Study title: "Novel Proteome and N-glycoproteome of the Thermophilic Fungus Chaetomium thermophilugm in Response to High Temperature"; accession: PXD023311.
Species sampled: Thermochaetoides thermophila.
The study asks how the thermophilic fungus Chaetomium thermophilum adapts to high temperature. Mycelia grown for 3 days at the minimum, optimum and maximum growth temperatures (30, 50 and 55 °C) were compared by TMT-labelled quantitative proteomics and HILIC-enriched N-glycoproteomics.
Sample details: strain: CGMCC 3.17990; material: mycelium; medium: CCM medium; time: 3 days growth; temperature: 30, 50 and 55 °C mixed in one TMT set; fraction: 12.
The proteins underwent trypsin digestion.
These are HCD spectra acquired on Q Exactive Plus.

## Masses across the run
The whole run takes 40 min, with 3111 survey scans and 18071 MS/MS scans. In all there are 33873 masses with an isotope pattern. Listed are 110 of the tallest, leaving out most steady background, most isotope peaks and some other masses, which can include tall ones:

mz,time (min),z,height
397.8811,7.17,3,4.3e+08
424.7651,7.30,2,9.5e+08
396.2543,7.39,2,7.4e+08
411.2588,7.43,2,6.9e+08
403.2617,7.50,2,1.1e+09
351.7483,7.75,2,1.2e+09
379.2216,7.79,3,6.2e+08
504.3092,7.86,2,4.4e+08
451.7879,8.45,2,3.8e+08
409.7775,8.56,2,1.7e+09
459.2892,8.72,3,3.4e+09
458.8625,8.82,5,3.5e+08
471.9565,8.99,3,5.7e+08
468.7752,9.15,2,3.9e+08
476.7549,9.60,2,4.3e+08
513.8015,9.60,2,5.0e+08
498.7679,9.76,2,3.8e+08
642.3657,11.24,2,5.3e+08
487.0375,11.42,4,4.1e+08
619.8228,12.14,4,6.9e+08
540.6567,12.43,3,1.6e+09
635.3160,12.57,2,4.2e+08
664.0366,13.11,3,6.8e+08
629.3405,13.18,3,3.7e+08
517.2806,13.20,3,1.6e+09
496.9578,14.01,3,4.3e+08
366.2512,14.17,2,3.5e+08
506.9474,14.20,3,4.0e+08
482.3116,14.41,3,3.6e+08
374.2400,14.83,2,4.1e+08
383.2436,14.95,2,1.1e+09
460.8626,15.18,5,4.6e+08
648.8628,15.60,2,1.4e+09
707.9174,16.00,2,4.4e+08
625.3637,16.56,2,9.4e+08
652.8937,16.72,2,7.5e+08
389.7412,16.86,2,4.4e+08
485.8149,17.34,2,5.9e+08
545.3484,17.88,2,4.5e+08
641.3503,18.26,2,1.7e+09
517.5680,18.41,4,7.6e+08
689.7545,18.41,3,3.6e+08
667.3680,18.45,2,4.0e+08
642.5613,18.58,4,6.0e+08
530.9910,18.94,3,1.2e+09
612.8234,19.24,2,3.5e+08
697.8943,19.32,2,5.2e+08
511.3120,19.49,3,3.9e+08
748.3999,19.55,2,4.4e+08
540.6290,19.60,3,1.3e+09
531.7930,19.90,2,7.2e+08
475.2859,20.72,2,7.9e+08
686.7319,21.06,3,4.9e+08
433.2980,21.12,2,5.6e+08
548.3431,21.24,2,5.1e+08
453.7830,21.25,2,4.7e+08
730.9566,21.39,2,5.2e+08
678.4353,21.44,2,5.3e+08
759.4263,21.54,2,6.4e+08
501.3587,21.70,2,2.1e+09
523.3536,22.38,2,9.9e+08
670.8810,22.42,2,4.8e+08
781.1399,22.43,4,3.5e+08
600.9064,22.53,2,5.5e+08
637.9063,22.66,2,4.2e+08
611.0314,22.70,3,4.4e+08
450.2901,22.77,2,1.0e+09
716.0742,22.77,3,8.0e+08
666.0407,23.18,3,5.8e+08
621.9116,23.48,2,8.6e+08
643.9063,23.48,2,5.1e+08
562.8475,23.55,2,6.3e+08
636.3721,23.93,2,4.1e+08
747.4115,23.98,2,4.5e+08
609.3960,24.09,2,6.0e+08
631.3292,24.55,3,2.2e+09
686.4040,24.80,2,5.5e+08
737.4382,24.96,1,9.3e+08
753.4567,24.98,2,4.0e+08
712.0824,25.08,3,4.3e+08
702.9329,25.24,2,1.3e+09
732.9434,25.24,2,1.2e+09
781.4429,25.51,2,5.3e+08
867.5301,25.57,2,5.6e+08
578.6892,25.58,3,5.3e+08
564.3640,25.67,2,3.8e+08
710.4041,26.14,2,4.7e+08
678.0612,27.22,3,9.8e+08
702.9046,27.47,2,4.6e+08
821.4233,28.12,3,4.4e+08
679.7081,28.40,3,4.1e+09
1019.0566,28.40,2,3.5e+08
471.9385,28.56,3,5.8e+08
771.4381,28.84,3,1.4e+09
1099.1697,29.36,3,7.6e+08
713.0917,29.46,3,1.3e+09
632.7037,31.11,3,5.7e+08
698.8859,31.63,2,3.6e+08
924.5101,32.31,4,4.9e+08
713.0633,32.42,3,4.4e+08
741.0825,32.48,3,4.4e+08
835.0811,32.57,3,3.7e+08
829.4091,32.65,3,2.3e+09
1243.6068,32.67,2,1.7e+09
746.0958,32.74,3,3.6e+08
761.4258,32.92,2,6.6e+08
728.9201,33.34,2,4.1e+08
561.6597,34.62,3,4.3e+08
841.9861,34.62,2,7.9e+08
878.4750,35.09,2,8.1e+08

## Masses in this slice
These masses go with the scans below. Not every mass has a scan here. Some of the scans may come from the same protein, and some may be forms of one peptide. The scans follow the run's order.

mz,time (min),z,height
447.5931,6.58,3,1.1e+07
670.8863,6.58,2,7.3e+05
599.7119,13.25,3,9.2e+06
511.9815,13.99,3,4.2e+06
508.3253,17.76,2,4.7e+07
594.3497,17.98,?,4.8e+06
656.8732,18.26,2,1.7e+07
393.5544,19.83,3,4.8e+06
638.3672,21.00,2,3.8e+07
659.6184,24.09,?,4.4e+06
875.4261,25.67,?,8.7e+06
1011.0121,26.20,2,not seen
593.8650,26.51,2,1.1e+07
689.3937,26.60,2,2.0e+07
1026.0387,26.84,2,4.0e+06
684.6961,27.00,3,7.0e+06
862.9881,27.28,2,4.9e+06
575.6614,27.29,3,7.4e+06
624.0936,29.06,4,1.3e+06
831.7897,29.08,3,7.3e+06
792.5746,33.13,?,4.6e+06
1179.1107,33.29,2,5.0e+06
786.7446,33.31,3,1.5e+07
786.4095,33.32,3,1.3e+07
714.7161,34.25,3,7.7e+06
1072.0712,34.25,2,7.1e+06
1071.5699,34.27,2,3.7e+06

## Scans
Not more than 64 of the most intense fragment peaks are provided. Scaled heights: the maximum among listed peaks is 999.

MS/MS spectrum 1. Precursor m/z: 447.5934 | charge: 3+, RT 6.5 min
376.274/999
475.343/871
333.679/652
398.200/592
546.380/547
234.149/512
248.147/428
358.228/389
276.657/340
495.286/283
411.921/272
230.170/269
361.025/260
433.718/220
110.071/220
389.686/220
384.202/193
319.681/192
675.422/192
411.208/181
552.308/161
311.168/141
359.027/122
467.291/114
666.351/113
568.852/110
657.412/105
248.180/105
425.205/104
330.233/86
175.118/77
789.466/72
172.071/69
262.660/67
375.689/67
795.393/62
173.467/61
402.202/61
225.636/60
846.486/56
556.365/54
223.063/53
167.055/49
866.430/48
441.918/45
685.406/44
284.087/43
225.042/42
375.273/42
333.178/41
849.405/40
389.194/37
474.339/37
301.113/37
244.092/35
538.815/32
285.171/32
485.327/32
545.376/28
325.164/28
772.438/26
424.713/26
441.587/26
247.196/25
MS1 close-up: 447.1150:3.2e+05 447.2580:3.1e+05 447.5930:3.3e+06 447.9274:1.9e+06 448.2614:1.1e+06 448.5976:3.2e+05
Best hit: (+229.16)-QHGNEAVK(+229.16)
Reliability: very strong, 99%
Protein: T-complex protein 1 subunit epsilon (CTHT_0044220, G0S918, Chaetomium thermophilum)
Matched peaks:
imm H 110.071
internal GN 172.071
intact tag 230.170
internal NE 244.092
b2^2 248.147
b3^2 276.657
internal GNE 301.113
b4-NH3^2 325.164
a1 330.233
b4^2 333.679
b1 358.228
y1 376.274
b5-H2O^2 389.194
b5-NH3^2 389.686
b5^2 398.200
b6-H2O^2 424.713
b6-NH3^2 425.205
b6^2 433.718
parent-H2O^3 441.587
parent-NH3^3 441.918
a2 467.291
y2 475.343
b2 495.286
y3 546.380
b3 552.308
y4-H2O 657.412
b4 666.351
y4 675.422
y5-NH3 772.438
y5 789.466
b5 795.393
y6 846.486
b6-NH3 849.405
b6 866.430

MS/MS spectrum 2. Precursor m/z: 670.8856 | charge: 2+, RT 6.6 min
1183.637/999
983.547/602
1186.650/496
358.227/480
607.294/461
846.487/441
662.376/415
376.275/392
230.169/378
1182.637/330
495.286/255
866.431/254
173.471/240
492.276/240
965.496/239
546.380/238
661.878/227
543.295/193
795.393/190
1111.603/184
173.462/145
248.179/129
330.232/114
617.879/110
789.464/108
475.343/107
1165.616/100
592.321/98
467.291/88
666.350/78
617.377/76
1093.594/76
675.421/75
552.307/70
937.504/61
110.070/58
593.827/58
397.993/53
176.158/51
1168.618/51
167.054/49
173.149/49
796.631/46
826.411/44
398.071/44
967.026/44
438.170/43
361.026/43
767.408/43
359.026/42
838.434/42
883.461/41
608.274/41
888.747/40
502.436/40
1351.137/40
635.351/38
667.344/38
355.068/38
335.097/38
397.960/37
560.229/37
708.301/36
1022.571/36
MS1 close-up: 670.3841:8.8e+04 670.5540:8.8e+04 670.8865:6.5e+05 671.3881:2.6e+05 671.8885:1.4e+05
The same neutral mass as scan 1, at another charge and at about the same time. The peaks in common include that scan's b5, b6, y1, y2, y3, y4, y5 and y6.
Best hit: (+229.16)-QHGNEAVK(+229.16)
Reliability: very strong, 99%
Protein: T-complex protein 1 subunit epsilon (CTHT_0044220, G0S918, Chaetomium thermophilum)
Matched peaks:
imm H 110.070
intact tag 230.169
a1 330.232
b1 358.227
y1 376.275
internal HGNE 438.170
a2 467.291
y2 475.343
y7^2 492.276
b2 495.286
y3 546.380
b3 552.307
parent-H2O^2 661.878
parent-NH3^2 662.376
b4 666.350
y4 675.421
y5 789.464
b5 795.393
a6 838.434
y6 846.487
b6 866.431
a7 937.504
b7 965.496
y7 983.547

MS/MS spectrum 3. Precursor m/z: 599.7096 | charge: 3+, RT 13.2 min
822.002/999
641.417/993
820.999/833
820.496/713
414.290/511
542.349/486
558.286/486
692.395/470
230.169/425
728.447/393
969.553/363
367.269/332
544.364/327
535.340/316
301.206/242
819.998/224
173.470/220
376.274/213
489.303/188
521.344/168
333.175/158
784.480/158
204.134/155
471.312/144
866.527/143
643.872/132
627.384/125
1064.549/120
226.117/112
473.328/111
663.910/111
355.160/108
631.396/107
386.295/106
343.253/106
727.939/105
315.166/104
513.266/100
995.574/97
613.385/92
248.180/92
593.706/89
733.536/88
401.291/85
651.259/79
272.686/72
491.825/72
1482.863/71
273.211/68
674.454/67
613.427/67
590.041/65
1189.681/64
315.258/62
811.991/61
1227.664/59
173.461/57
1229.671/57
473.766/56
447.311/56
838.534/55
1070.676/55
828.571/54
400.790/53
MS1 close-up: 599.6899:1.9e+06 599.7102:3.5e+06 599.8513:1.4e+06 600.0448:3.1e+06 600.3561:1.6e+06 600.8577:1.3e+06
Best hit: (+229.16)-LQK(+229.16)PGSPSPAK(+229.16)
Reliability: very strong, 99%
Protein: Nucleoporin NUP152 (NUP152, G0SDP9, Chaetomium thermophilum)
Matched peaks:
intact tag 230.169
y3^2 272.686
a1 315.258
b1 343.253
y1 376.274
y2 447.311
b2 471.312
b5^2 491.825
b6^2 535.340
y3 544.364
parent-H2O^3 593.706
y4-H2O 613.385
b8^2 627.384
y4 631.396
y9^2 663.910
y10^2 727.939
y5 728.447
b3 828.571
y8 969.553

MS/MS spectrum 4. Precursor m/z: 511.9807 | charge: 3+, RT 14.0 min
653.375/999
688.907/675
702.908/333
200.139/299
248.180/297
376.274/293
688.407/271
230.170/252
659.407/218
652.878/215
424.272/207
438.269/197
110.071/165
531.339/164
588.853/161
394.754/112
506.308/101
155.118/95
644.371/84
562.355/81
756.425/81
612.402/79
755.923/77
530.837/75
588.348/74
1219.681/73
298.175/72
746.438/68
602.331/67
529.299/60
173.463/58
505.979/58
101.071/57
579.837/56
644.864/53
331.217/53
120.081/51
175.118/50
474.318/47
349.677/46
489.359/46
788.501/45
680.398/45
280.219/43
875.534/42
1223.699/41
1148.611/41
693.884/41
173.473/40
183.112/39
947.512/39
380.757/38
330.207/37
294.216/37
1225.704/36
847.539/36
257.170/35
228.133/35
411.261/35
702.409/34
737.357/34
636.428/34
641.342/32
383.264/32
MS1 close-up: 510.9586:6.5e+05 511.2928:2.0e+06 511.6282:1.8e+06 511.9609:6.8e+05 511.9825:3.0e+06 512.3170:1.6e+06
Best hit: (+229.16)-K(+229.16)SNSPWK(+229.16)
Reliability: very strong, 98%
Protein: Nucleoporin NUP152 (NUP152, G0SDP9, Chaetomium thermophilum)
Matched peaks:
intact tag 230.170
b1^2 294.216
y3^2 330.207
y1 376.274
b3^2 394.754
b4^2 438.269
parent-H2O^3 505.979
parent-NH3^3 506.308
y2 562.355
b6^2 579.837
y3 659.407
y4 746.438
b3 788.501
a4 847.539
b4 875.534
y6 947.512

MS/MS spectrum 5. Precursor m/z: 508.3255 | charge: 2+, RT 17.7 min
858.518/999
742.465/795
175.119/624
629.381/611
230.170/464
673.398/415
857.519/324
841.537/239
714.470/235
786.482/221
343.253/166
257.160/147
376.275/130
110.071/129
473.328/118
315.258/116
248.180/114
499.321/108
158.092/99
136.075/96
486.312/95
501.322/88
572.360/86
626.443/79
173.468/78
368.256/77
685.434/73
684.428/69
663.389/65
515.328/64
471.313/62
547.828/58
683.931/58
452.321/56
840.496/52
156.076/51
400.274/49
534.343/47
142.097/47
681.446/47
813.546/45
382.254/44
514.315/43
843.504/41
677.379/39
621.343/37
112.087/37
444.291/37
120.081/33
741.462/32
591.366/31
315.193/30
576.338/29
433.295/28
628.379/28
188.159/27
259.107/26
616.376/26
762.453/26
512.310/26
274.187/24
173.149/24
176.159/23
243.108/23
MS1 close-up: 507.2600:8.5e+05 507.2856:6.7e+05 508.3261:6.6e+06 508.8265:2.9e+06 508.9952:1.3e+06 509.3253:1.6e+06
Best hit: (+229.16)-LGTAGLVR
Reliability: very strong, 99%
Protein: T-complex protein 1 subunit epsilon (CTHT_0044220, G0S918, Chaetomium thermophilum)
Matched peaks:
imm R-NH3 112.087
y1-NH3 158.092
y1 175.119
intact tag 230.170
y2-NH3 257.160
y2 274.187
a1 315.258
b1 343.253
b2 400.274
y4 444.291
a3 473.328
parent-H2O^2 499.321
b3 501.322
y5 515.328
b4 572.360
y6 616.376
b5 629.381
y7 673.398
a6 714.470
b6 742.465
b7 841.537

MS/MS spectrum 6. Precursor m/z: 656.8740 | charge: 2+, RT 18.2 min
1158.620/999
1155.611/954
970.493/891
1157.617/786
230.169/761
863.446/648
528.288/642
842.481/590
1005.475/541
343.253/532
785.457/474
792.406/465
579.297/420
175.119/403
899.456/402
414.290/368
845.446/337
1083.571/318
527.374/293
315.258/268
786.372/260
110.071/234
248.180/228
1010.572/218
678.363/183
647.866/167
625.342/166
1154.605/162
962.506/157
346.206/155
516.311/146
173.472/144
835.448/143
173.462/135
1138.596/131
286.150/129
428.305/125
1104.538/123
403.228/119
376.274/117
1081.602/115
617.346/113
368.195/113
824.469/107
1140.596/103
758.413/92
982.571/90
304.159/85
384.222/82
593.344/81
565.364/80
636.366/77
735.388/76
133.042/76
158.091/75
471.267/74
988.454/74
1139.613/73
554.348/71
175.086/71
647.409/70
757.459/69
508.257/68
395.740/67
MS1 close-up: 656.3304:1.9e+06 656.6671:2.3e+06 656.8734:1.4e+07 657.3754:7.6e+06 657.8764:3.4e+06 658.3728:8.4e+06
Best hit: (+229.16)-LALEEGPAAGR
Reliability: very strong, 99%
Protein: Uncharacterized protein (CTHT_0051550, G0SDF0, Chaetomium thermophilum)
Matched peaks:
y1-NH3 158.091
y1 175.119
intact tag 230.169
y3-NH3 286.150
a1 315.258
b1 343.253
b2 414.290
y5 471.267
b3 527.374
y6 528.288
parent-H2O^2 647.866
a5 757.459
b5 785.457
y8 786.372
b6-H2O 824.469
b6 842.481
y9 899.456
y10 970.493
a8 982.571
b8 1010.572
b9 1081.602
Probable co-eluting peptide: (+229.16)-DYAVGGAVC(+57.02)SNQIVER, 3+, precursor 656.33. Ions: y2 304.159, y3 403.228, b2 508.257, y4 516.311, b3 579.297, b4 678.363, b5 735.388, y6 758.413, b6 792.406, y7 845.446, b7 863.446, b8 962.506, y8 1005.475, y9 1104.538

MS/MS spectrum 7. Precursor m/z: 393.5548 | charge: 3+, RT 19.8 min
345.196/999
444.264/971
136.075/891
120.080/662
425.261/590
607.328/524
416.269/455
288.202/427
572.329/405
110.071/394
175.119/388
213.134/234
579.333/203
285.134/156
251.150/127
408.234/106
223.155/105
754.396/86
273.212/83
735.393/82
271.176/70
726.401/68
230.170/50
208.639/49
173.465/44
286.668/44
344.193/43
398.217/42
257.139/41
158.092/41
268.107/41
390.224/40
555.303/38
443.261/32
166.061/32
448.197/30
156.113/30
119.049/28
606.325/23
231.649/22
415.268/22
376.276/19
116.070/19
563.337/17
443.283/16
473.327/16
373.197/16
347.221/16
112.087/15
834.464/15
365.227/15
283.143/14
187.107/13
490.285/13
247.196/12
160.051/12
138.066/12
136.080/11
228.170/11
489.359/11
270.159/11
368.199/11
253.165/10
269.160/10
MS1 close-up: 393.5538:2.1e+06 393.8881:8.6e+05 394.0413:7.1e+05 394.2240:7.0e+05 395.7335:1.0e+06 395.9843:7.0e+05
Best hit: (+229.16)-DVYFHLR
Reliability: very strong, 99%
Protein: Uncharacterized protein (CTHT_0051550, G0SDF0, Chaetomium thermophilum)
Matched peaks:
imm H 110.071
imm R-NH3 112.087
imm F 120.080
imm Y 136.075
y1-NH3 158.092
y1 175.119
y3^2 213.134
internal HL-CO 223.155
intact tag 230.170
internal HL 251.150
internal FH-CO 257.139
y2-NH3 271.176
internal FH 285.134
y4^2 286.668
y2 288.202
b1 345.196
y5^2 368.199
internal FHL 398.217
y3-NH3 408.234
a2 416.269
y3 425.261
b2 444.264
internal YFH 448.197
y4-NH3 555.303
y4 572.329
a3 579.333
b3 607.328
a4 726.401
y5 735.393
b4 754.396
y6 834.464

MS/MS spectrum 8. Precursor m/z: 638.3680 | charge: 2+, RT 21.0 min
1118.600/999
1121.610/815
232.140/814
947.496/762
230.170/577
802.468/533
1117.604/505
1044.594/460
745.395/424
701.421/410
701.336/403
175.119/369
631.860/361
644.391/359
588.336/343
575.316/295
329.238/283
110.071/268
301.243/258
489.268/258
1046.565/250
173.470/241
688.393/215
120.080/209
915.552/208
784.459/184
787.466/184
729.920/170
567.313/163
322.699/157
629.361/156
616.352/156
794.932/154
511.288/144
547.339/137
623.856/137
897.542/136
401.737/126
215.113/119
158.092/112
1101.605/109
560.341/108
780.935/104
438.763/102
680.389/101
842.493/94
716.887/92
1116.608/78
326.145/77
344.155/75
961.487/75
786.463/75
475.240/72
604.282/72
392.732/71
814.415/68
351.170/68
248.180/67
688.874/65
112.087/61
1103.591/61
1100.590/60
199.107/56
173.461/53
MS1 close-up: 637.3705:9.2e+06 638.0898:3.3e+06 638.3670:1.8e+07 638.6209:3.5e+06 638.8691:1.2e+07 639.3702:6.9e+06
Best hit: (+229.16)-VC(+57.02)VITIEGR
Reliability: very strong, 99%
Protein: LSM2-LSM8 complex subunit LSM8 (LSM8, G0SEY1, Chaetomium thermophilum)
Matched peaks:
imm R-NH3 112.087
y1-NH3 158.092
y1 175.119
y2-NH3 215.113
intact tag 230.170
y2 232.140
a1 301.243
b1 329.238
y3-NH3 344.155
b2 489.268
a3 560.341
y5 575.316
b3 588.336
parent-H2O^2 629.361
y6 688.393
b4 701.421
b5-H2O 784.459
y7 787.466
b5 802.468
b6-H2O 897.542
b6 915.552
y8 947.496
b7 1044.594
b8 1101.605

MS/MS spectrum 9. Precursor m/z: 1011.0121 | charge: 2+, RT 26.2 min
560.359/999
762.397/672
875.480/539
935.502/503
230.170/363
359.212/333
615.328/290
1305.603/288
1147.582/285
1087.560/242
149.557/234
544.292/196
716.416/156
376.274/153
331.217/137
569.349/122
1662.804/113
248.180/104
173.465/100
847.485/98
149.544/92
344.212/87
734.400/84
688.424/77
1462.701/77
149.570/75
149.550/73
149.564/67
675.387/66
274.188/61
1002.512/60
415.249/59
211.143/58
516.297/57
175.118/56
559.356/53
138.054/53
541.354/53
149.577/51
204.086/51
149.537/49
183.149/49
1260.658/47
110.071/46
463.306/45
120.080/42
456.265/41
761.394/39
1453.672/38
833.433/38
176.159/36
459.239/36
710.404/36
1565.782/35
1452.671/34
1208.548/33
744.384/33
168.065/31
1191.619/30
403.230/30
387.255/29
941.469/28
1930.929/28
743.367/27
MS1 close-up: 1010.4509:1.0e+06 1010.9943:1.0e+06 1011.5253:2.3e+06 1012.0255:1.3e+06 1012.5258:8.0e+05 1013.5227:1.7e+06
Best hit: (+229.16)-EPLFPSGSFSGGPEEVR
Reliability: very strong, 99%
Protein: Uncharacterized protein (CTHT_0051550, G0SDF0, Chaetomium thermophilum)
Matched peaks:
imm F 120.080
y1 175.118
intact tag 230.170
y2 274.188
a1 331.217
b1 359.212
y3 403.230
b2 456.265
a3 541.354
b3 569.349
a4 688.424
b4 716.416
y7 743.367
b9 1191.619
y12 1208.548
y13 1305.603
y14 1452.671
y14 M+1 1453.672
y16 1662.804
Probable co-eluting peptide: (+229.16)-NAEAFIPDPYDPSK(+229.16), 2+, precursor 1011.53. Ions: y1 376.274, b2 415.249, y2 463.306, b3 544.292, y3 560.359, b4 615.328, y4 675.387, b5 762.397, b6 875.480, y6 935.502, b8 1087.560, y8 1147.582, y9 1260.658, b11 1462.701

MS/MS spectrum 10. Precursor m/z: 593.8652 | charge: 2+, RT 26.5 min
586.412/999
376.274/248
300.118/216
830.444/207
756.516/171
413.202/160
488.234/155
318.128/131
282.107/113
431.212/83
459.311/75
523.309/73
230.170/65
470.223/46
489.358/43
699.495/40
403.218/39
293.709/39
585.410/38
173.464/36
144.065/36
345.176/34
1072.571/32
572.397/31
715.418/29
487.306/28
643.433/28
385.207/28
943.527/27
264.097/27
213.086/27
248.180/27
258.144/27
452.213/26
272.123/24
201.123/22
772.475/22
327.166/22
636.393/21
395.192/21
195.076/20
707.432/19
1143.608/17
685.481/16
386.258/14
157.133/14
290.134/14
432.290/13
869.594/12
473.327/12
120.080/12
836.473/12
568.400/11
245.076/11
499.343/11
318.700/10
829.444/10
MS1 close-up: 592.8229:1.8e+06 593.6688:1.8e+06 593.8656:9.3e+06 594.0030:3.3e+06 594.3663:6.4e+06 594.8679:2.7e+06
Best hit: (+42.01)-TSSIGIPIK(+229.16)
Reliability: very strong, 99%
Protein: Small nuclear ribonucleoprotein Sm D3 (CTHT_0065260, G0SG70, Chaetomium thermophilum)
Matched peaks:
b1 144.065
internal SI 201.123
b2-H2O 213.086
intact tag 230.170
internal SIG 258.144
a3 290.134
b3-H2O 300.118
b3 318.128
internal SSIG 345.176
y1 376.274
a4 403.218
b4-H2O 413.202
b4 431.212
b5-H2O 470.223
b5 488.234
y2 489.358
y3-H2O 568.400
y3 586.412
y4 699.495
y5 756.516
y6 869.594

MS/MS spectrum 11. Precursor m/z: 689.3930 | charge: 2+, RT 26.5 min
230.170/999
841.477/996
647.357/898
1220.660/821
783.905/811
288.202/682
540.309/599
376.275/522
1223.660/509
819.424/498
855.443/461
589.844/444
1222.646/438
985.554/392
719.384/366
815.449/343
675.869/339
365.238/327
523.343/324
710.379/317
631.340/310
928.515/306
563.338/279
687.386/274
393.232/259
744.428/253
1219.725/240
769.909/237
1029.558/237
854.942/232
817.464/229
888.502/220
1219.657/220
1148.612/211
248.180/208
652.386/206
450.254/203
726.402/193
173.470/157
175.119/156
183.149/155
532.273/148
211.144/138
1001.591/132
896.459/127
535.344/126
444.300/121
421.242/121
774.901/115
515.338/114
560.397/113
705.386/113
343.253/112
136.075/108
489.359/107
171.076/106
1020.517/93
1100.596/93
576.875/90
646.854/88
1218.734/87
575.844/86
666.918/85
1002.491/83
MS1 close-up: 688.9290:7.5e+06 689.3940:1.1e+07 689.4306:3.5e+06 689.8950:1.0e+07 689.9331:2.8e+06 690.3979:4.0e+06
Best hit: (+229.16)-YGLYEFK(+229.16)
Reliability: very strong, 99%
Protein: Nucleoporin NUP152 (NUP152, G0SDP9, Chaetomium thermophilum)
Matched peaks:
imm Y 136.075
intact tag 230.170
a1 365.238
y1 376.275
b1 393.232
b2 450.254
y2 523.343
a3 535.344
b3 563.338
y3 652.386
b4 726.402
y4 815.449
b5 855.443
y6 985.554

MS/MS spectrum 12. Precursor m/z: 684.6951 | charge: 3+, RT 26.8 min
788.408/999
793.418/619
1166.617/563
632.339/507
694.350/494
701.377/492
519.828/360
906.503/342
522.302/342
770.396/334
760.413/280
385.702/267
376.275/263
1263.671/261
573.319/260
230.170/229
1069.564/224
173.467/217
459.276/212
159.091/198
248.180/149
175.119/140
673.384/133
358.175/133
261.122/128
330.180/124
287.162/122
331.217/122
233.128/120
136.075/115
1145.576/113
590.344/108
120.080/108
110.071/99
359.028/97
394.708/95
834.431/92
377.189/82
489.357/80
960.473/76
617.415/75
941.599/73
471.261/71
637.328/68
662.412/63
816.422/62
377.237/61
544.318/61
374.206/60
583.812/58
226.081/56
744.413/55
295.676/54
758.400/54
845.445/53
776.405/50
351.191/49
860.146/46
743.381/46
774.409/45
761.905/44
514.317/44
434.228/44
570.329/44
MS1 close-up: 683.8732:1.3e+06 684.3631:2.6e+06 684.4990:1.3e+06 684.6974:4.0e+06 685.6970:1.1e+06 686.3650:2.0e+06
Best hit: (+229.16)-TQNQSPPYIVGDSFLR isolated at M+1
Reliability: very strong, 99%
Protein: Peptidase A1 domain-containing protein (CTHT_0050140, G0SBG0, Chaetomium thermophilum)
Matched peaks:
imm F 120.080
imm Y 136.075
y1 175.119
intact tag 230.170
internal PY-CO 233.128
internal PY 261.122
b1 331.217
internal PPY 358.175
internal PYI 374.206
b2 459.276
internal PPYI 471.261
y4 522.302
internal PPYIV 570.329
b3 573.319
y10^2 583.812
y11^2 632.339
y5 637.328
a4 673.384
y6 694.350
b4 701.377
a5 760.413
b5-H2O 770.396
b5 788.408
y7 793.418
y8 906.503
y9 1069.564
b8 1145.576
y10 1166.617
y11 1263.671

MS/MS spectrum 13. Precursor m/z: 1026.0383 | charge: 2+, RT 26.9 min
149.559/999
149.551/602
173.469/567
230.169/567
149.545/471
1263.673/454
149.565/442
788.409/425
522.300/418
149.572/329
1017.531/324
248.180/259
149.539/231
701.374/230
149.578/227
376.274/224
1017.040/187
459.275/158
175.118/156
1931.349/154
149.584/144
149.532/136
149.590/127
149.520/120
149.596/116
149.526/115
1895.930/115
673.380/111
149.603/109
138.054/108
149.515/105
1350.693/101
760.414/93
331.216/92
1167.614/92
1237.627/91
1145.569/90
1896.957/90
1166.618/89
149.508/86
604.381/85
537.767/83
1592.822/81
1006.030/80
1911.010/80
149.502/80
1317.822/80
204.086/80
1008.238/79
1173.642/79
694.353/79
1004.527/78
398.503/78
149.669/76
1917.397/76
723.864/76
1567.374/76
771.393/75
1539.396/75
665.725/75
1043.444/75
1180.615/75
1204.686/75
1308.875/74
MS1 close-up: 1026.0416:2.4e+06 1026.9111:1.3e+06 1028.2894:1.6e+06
Best hit: (+229.16)-TQNQSPPYIVGDSFLR
Reliability: very strong, 98%
Protein: Peptidase A1 domain-containing protein (CTHT_0050140, G0SBG0, Chaetomium thermophilum)
Matched peaks:
y1 175.118
intact tag 230.169
b1 331.216
b2 459.275
y4 522.300
a4 673.380
y6 694.353
b4 701.374
a5 760.414
b5-NH3 771.393
b5 788.409
parent-H2O^2 1017.040
parent-NH3^2 1017.531
b8 1145.569
y10 1166.618
y10 M+1 1167.614
y11 1263.673
y12 1350.693
y14 1592.822

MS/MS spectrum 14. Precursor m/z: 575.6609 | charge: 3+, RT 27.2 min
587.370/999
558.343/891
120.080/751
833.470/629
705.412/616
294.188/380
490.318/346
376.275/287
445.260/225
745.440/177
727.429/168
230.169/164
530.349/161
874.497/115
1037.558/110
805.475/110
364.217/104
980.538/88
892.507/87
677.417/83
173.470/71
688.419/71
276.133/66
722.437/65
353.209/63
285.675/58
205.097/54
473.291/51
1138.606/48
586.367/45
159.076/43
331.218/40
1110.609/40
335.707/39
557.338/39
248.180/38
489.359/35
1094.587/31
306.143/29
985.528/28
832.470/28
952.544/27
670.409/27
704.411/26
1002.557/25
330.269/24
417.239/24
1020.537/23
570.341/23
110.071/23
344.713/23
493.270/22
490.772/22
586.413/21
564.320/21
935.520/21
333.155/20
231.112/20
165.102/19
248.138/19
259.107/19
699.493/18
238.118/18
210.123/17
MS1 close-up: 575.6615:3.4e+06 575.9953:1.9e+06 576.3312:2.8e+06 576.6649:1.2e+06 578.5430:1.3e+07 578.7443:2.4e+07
Best hit: (+229.16)-TNLFQFGTPNK(+229.16)
Reliability: very strong, 99%
Protein: Nucleoporin NUP152 (NUP152, G0SDP9, Chaetomium thermophilum)
Matched peaks:
imm F 120.080
internal GT 159.076
internal FG 205.097
intact tag 230.169
internal FQ-CO 248.138
internal FQ 276.133
y3-NH3^2 285.675
y3^2 294.188
internal FGT 306.143
b1 331.218
internal QFG 333.155
y4-H2O^2 335.707
y4^2 344.713
y5-H2O^2 364.217
y1 376.275
b2 445.260
y2-NH3 473.291
y2 490.318
a3 530.349
b3 558.343
y3-NH3 570.341
y3 587.370
y4-H2O 670.409
a4 677.417
y4 688.419
b4 705.412
y5-H2O 727.429
y5 745.440
a5 805.475
b5 833.470
y6-H2O 874.497
y6 892.507
a6 952.544
b6 980.538
y7-H2O 1002.557
b7-NH3 1020.537
b7 1037.558
a8 1110.609
b8 1138.606

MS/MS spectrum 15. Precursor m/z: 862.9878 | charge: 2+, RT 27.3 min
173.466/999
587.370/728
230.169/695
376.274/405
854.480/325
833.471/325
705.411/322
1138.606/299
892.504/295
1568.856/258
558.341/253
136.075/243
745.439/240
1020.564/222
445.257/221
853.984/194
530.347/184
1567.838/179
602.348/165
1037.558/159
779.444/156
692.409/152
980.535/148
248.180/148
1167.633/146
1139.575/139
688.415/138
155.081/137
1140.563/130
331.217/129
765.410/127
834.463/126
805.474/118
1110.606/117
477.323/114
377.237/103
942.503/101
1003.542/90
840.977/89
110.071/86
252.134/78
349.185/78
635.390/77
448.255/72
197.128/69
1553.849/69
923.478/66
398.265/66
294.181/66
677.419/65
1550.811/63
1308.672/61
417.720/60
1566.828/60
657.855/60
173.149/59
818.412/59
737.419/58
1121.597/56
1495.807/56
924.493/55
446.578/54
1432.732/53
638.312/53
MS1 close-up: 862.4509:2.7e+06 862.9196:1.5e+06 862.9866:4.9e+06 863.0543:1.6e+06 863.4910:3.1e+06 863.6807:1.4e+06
The same neutral mass as scan 14, in a different charge state and at about the same time. Recurring here: scan 14's b6, b7, b8, y1, y3, y4, y5 and y6.
Best hit: (+229.16)-TNLFQFGTPNK(+229.16)
Reliability: very strong, 99%
Protein: Nucleoporin NUP152 (NUP152, G0SDP9, Chaetomium thermophilum)
Matched peaks:
intact tag 230.169
b1 331.217
y1 376.274
b2 445.257
a3 530.347
b3 558.341
y3 587.370
a4 677.419
y4 688.415
b4 705.411
y5 745.439
a5 805.474
b5 833.471
parent-H2O^2 853.984
parent-NH3^2 854.480
y6 892.504
b6 980.535
y7-NH3 1003.542
y7 1020.564
b7 1037.558
a8 1110.606
b8 1138.606
y8 1167.633

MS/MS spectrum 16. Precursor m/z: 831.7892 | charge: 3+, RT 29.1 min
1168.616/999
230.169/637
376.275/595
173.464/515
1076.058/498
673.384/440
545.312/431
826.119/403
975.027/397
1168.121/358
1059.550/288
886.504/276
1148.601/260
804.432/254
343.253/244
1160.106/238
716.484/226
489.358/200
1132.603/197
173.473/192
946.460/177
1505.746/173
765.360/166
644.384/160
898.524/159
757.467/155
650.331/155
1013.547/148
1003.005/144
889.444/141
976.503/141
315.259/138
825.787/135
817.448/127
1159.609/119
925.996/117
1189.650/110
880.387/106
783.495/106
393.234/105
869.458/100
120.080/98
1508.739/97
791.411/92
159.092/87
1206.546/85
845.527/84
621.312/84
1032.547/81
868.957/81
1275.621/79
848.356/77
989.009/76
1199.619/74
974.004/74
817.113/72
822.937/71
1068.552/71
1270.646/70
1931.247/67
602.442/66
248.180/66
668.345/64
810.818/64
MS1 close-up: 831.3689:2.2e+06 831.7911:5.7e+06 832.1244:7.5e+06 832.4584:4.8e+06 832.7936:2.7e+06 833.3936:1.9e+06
Best hit: (+229.16)-ISDVIEFDRENTENLIK(+229.16)
Reliability: very strong, 99%
Protein: T-complex protein 1 subunit epsilon (CTHT_0044220, G0S918, Chaetomium thermophilum)
Matched peaks:
imm F 120.080
intact tag 230.169
a1 315.259
b1 343.253
y1 376.275
y2 489.358
b3 545.312
y3 602.442
b4 644.384
y9^2 673.384
y4 716.484
b5 757.467
y11^2 804.432
parent-H2O^3 825.787
parent-NH3^3 826.119
y5 845.527
y12^2 868.957
y12^2 M+1 869.458
b6 886.504
b13^2 889.444
b14^2 946.460
y14^2 975.027
b15^2 1003.005
y15^2 1032.547
b16^2 1059.550
y16^2 1076.058
b8 1148.601
y8 1189.650

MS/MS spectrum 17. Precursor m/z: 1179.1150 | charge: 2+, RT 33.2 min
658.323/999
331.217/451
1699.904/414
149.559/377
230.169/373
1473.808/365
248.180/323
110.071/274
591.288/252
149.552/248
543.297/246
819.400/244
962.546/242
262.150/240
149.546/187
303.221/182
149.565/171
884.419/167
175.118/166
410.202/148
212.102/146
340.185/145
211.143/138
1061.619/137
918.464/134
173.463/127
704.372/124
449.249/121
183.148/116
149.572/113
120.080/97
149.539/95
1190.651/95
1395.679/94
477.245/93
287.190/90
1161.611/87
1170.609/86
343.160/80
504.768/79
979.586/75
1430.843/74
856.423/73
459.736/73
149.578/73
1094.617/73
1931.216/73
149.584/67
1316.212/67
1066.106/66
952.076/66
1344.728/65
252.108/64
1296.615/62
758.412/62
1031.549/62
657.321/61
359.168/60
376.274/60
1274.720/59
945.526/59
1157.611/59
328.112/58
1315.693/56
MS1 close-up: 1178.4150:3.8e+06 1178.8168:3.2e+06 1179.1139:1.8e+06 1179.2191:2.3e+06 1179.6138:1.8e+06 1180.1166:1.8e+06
Best hit: (+229.16)-TPDDPEPSVEVPLGLYMIR
Reliability: strong, 90%
Protein: LSM2-LSM8 complex subunit LSM8 (LSM8, G0SEY1, Chaetomium thermophilum)
Matched peaks:
y1 175.118
intact tag 230.169
a1 303.221
internal PDD 328.112
b1 331.217
b3 543.297
b4 658.323
a6 856.423
b6 884.419
y8-NH3 945.526
y8 962.546
y9 1061.619
parent-NH3^2 1170.609
y10 1190.651
b10 1296.615
b11 1395.679
y13 1473.808
y15 1699.904

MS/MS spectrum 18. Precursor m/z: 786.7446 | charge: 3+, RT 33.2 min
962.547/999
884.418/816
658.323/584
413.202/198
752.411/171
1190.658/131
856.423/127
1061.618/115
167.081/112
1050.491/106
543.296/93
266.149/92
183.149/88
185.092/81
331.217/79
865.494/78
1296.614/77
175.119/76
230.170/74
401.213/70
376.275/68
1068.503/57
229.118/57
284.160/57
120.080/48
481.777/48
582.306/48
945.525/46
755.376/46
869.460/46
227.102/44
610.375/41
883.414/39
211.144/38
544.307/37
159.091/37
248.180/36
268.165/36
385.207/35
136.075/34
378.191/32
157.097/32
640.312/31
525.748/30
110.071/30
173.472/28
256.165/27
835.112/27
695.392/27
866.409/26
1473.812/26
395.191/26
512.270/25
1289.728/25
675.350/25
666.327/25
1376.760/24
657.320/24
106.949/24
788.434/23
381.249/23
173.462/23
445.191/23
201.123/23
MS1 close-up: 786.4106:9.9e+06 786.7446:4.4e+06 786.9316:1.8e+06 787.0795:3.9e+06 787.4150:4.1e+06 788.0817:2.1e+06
Best hit: (+229.16)-TPDDPEPSVEVPLGLYMIR isolated at M+1
Reliability: very strong, 99%
Protein: LSM2-LSM8 complex subunit LSM8 (LSM8, G0SEY1, Chaetomium thermophilum)
Matched peaks:
imm Y 136.075
internal PS-CO 157.097
internal PS-H2O 167.081
y1 175.119
internal PL-CO 183.149
internal PS 185.092
internal VE-CO 201.123
internal PL 211.144
internal PE 227.102
internal VE 229.118
intact tag 230.170
internal PSV-H2O 266.149
internal PLG 268.165
internal PSV 284.160
b1 331.217
internal PLGL 381.249
internal EPSV 413.202
y8^2 481.777
internal PSVEV 512.270
b3 543.296
y4 582.306
b4-H2O 640.312
b4 658.323
internal PLGLYM 675.350
y5 695.392
y6 752.411
b5 755.376
a6 856.423
y7 865.494
b6-H2O 866.409
b6 884.418
y8-NH3 945.525
y8 962.547
b8-H2O 1050.491
y9 1061.618
b8 1068.503
y10 1190.658
y11 1289.728
b10 1296.614
y12 1376.760
y13 1473.812

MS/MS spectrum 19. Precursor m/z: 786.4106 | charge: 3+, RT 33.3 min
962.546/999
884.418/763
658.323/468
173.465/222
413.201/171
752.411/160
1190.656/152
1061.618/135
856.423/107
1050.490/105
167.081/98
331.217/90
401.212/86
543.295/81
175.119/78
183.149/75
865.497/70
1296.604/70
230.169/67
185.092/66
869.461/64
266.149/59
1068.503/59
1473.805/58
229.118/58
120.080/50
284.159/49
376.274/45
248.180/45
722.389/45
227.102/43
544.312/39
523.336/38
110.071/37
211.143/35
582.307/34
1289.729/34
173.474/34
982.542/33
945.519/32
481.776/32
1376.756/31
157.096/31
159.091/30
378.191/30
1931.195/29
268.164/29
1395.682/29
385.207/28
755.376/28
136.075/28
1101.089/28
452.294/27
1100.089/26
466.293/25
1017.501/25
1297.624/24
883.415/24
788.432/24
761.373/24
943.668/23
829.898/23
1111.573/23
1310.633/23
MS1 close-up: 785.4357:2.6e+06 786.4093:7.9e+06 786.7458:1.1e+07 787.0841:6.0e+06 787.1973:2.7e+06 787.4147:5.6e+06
Same neutral mass as scan 17, in a different charge state and at about the same time. Recurring here: that scan's b6, b10, b11, y1, y8, y9, y10 and y13.
Best hit: (+229.16)-TPDDPEPSVEVPLGLYMIR
Reliability: very strong, 99%
Protein: LSM2-LSM8 complex subunit LSM8 (LSM8, G0SEY1, Chaetomium thermophilum)
Matched peaks:
imm Y 136.075
internal PS-CO 157.096
internal PS-H2O 167.081
y1 175.119
internal PL-CO 183.149
internal PS 185.092
internal PL 211.143
internal PE 227.102
internal VE 229.118
intact tag 230.169
internal PSV-H2O 266.149
internal PLG 268.164
internal PSV 284.159
b1 331.217
internal EPSV 413.201
y8^2 481.776
b3 543.295
internal PLGLY 544.312
y4 582.307
b4 658.323
y6 752.411
b5 755.376
a6 856.423
y7 865.497
b6 884.418
y8-NH3 945.519
y8 962.546
b8-H2O 1050.490
y9 1061.618
b8 1068.503
y10 1190.656
y11 1289.729
b10 1296.604
y12 1376.756
b11 1395.682
y13 1473.805

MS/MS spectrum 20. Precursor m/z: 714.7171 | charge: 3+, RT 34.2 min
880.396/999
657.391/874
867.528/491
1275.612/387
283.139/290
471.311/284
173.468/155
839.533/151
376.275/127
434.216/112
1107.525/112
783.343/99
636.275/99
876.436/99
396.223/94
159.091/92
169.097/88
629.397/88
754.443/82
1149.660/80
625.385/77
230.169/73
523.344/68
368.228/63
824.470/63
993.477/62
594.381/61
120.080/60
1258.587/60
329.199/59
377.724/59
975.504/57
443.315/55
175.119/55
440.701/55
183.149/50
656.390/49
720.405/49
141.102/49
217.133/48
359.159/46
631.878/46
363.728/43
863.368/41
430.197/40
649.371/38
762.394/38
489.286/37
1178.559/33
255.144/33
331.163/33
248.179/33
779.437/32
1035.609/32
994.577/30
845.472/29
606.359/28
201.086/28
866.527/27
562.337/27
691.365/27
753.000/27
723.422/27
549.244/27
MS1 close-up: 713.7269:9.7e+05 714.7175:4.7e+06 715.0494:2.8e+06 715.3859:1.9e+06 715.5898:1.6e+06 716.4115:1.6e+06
Best hit: (+229.16)-AGLWPLPANLPFSDVC(+57.02)R
Reliability: very strong, 99%
Protein: Peptidase A1 domain-containing protein (CTHT_0050140, G0SBG0, Chaetomium thermophilum)
Matched peaks:
imm F 120.080
internal PA-CO 141.102
imm W 159.091
internal PA 169.097
y1 175.119
intact tag 230.169
internal PAN 283.139
internal LPAN 396.223
y3 434.216
y7^2 440.701
a3 443.315
b3 471.311
y4 549.244
internal PLPANL 606.359
a4 629.397
y5 636.275
b4 657.391
b5 754.443
y6 783.343
a6 839.533
y7-NH3 863.368
b6 867.528
y7 880.396
y8 993.477
b8 1035.609
y9 1107.525
b9 1149.660
y10 1178.559
y11-NH3 1258.587
y11 1275.612

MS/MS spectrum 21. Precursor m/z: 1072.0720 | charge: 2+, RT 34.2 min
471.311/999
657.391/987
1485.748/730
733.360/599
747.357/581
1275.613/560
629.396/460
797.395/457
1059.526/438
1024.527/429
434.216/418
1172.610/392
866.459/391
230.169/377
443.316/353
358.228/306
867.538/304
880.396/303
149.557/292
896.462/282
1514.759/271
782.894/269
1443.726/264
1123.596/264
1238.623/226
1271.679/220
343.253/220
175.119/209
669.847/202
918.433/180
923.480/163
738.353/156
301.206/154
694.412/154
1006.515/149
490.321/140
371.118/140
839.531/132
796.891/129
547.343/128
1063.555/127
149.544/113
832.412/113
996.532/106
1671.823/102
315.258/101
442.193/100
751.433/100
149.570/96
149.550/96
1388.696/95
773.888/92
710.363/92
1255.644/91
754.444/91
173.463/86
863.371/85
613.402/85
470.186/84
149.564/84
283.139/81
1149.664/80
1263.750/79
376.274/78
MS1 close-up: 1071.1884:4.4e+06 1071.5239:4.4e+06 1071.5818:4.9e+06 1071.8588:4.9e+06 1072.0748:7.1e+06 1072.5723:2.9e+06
Best hit: (+229.16)-AGLWPLPANLPFSDVC(+57.02)R isolated at M+1
Reliability: very strong, 99%
Protein: Peptidase A1 domain-containing protein (CTHT_0050140, G0SBG0, Chaetomium thermophilum)
Matched peaks:
y1 175.119
intact tag 230.169
internal PAN 283.139
b1 301.206
b2 358.228
y3 434.216
a3 443.316
b3 471.311
a4 629.396
b4 657.391
b5 754.444
y7-NH3 863.371
y7 880.396
b9 1149.664
y11 1275.613
y12 1388.696
y13 1485.748
y14 1671.823

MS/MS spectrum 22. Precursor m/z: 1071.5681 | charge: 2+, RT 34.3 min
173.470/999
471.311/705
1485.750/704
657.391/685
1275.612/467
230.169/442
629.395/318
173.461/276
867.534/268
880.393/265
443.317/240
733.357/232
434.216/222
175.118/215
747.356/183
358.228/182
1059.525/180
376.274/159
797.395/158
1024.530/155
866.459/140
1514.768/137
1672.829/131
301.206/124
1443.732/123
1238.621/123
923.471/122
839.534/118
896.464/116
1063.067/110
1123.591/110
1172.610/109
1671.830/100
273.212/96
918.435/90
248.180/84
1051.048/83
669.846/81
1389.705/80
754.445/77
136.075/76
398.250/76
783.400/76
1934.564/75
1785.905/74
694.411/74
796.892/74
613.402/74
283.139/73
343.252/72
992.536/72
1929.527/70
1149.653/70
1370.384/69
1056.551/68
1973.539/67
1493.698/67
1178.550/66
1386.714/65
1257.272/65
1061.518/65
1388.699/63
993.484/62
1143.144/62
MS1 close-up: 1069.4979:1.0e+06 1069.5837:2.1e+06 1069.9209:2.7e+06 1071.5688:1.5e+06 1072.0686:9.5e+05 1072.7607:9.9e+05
The same neutral mass as scan 20, in a different charge state and at about the same time. Shared peaks include scan 20's b6, b9, y1, y3, y7, y8, y10 and y11.
Best hit: (+229.16)-AGLWPLPANLPFSDVC(+57.02)R
Reliability: very strong, 99%
Protein: Peptidase A1 domain-containing protein (CTHT_0050140, G0SBG0, Chaetomium thermophilum)
Matched peaks:
y1 175.118
intact tag 230.169
a1 273.212
internal PAN 283.139
b1 301.206
b2 358.228
y3 434.216
a3 443.317
b3 471.311
a4 629.395
b4 657.391
b5 754.445
a6 839.534
b6 867.534
y7 880.393
y8 993.484
parent-NH3^2 1063.067
b9 1149.653
y10 1178.550
y11 1275.612
y12 1388.699
y12 M+1 1389.705
y13 1485.750
y14 1671.830
y14 M+1 1672.829

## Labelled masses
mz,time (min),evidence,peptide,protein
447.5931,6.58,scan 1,(+229.16)-QHGNEAVK(+229.16),T-complex protein 1 subunit epsilon (G0S918)
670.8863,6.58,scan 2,(+229.16)-QHGNEAVK(+229.16),T-complex protein 1 subunit epsilon (G0S918)
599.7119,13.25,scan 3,(+229.16)-LQK(+229.16)PGSPSPAK(+229.16),NUP152
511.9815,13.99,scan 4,(+229.16)-K(+229.16)SNSPWK(+229.16),NUP152
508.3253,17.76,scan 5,(+229.16)-LGTAGLVR,T-complex protein 1 subunit epsilon (G0S918)
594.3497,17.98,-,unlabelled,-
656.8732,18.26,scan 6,(+229.16)-LALEEGPAAGR,Uncharacterized protein (G0SDF0)
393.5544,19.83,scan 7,(+229.16)-DVYFHLR,Uncharacterized protein (G0SDF0)
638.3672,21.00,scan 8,(+229.16)-VC(+57.02)VITIEGR,LSM8
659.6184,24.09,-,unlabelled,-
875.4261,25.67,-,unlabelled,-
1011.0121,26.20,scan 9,(+229.16)-EPLFPSGSFSGGPEEVR,Uncharacterized protein (G0SDF0)
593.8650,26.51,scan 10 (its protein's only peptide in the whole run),(+42.01)-TSSIGIPIK(+229.16),Small nuclear ribonucleoprotein Sm D3 (G0SG70) (rests on one peptide)
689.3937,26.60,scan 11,(+229.16)-YGLYEFK(+229.16),NUP152
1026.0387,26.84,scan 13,(+229.16)-TQNQSPPYIVGDSFLR,Peptidase A1 domain-containing protein (G0SBG0)
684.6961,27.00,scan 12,(+229.16)-TQNQSPPYIVGDSFLR isolated at M+1,Peptidase A1 domain-containing protein (G0SBG0)
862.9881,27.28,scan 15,(+229.16)-TNLFQFGTPNK(+229.16),NUP152
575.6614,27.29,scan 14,(+229.16)-TNLFQFGTPNK(+229.16),NUP152
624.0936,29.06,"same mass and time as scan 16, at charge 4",(+229.16)-ISDVIEFDRENTENLIK(+229.16),T-complex protein 1 subunit epsilon (G0S918)
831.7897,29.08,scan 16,(+229.16)-ISDVIEFDRENTENLIK(+229.16),T-complex protein 1 subunit epsilon (G0S918)
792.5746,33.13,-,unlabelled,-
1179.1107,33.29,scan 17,(+229.16)-TPDDPEPSVEVPLGLYMIR,LSM8
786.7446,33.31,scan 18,(+229.16)-TPDDPEPSVEVPLGLYMIR isolated at M+1,LSM8
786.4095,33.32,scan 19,(+229.16)-TPDDPEPSVEVPLGLYMIR,LSM8
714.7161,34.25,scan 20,(+229.16)-AGLWPLPANLPFSDVC(+57.02)R,Peptidase A1 domain-containing protein (G0SBG0)
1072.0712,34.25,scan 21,(+229.16)-AGLWPLPANLPFSDVC(+57.02)R isolated at M+1,Peptidase A1 domain-containing protein (G0SBG0)
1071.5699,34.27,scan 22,(+229.16)-AGLWPLPANLPFSDVC(+57.02)R,Peptidase A1 domain-containing protein (G0SBG0)

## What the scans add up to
- Scans 1, 2, 5 and 16: 3 peptides of T-complex protein 1 subunit epsilon (CTHT_0044220, G0S918, Chaetomium thermophilum). These scans cover residues 34-41, 157-173 and 359-366 of its 551 residues.
- Scans 3, 4, 11, 14 and 15: 4 peptides of Nucleoporin NUP152 (NUP152, G0SDP9, Chaetomium thermophilum). These scans cover residues 316-322, 408-418, 726-736 and 1328-1334 of its 1463 residues.
- Scans 6, 7 and 9: 3 peptides of Uncharacterized protein (CTHT_0051550, G0SDF0, Chaetomium thermophilum). These scans cover residues 152-168, 648-654 and 670-680 of its 946 residues.
- Scans 8, 17, 18 and 19: 2 peptides of LSM2-LSM8 complex subunit LSM8 (LSM8, G0SEY1, Chaetomium thermophilum). These scans cover residues 12-20 and 47-65 of its 98 residues.
- Scans 12, 13, 20, 21 and 22: 2 peptides of Peptidase A1 domain-containing protein (CTHT_0050140, G0SBG0, Chaetomium thermophilum). These scans cover residues 373-389 and 394-409 of its 487 residues.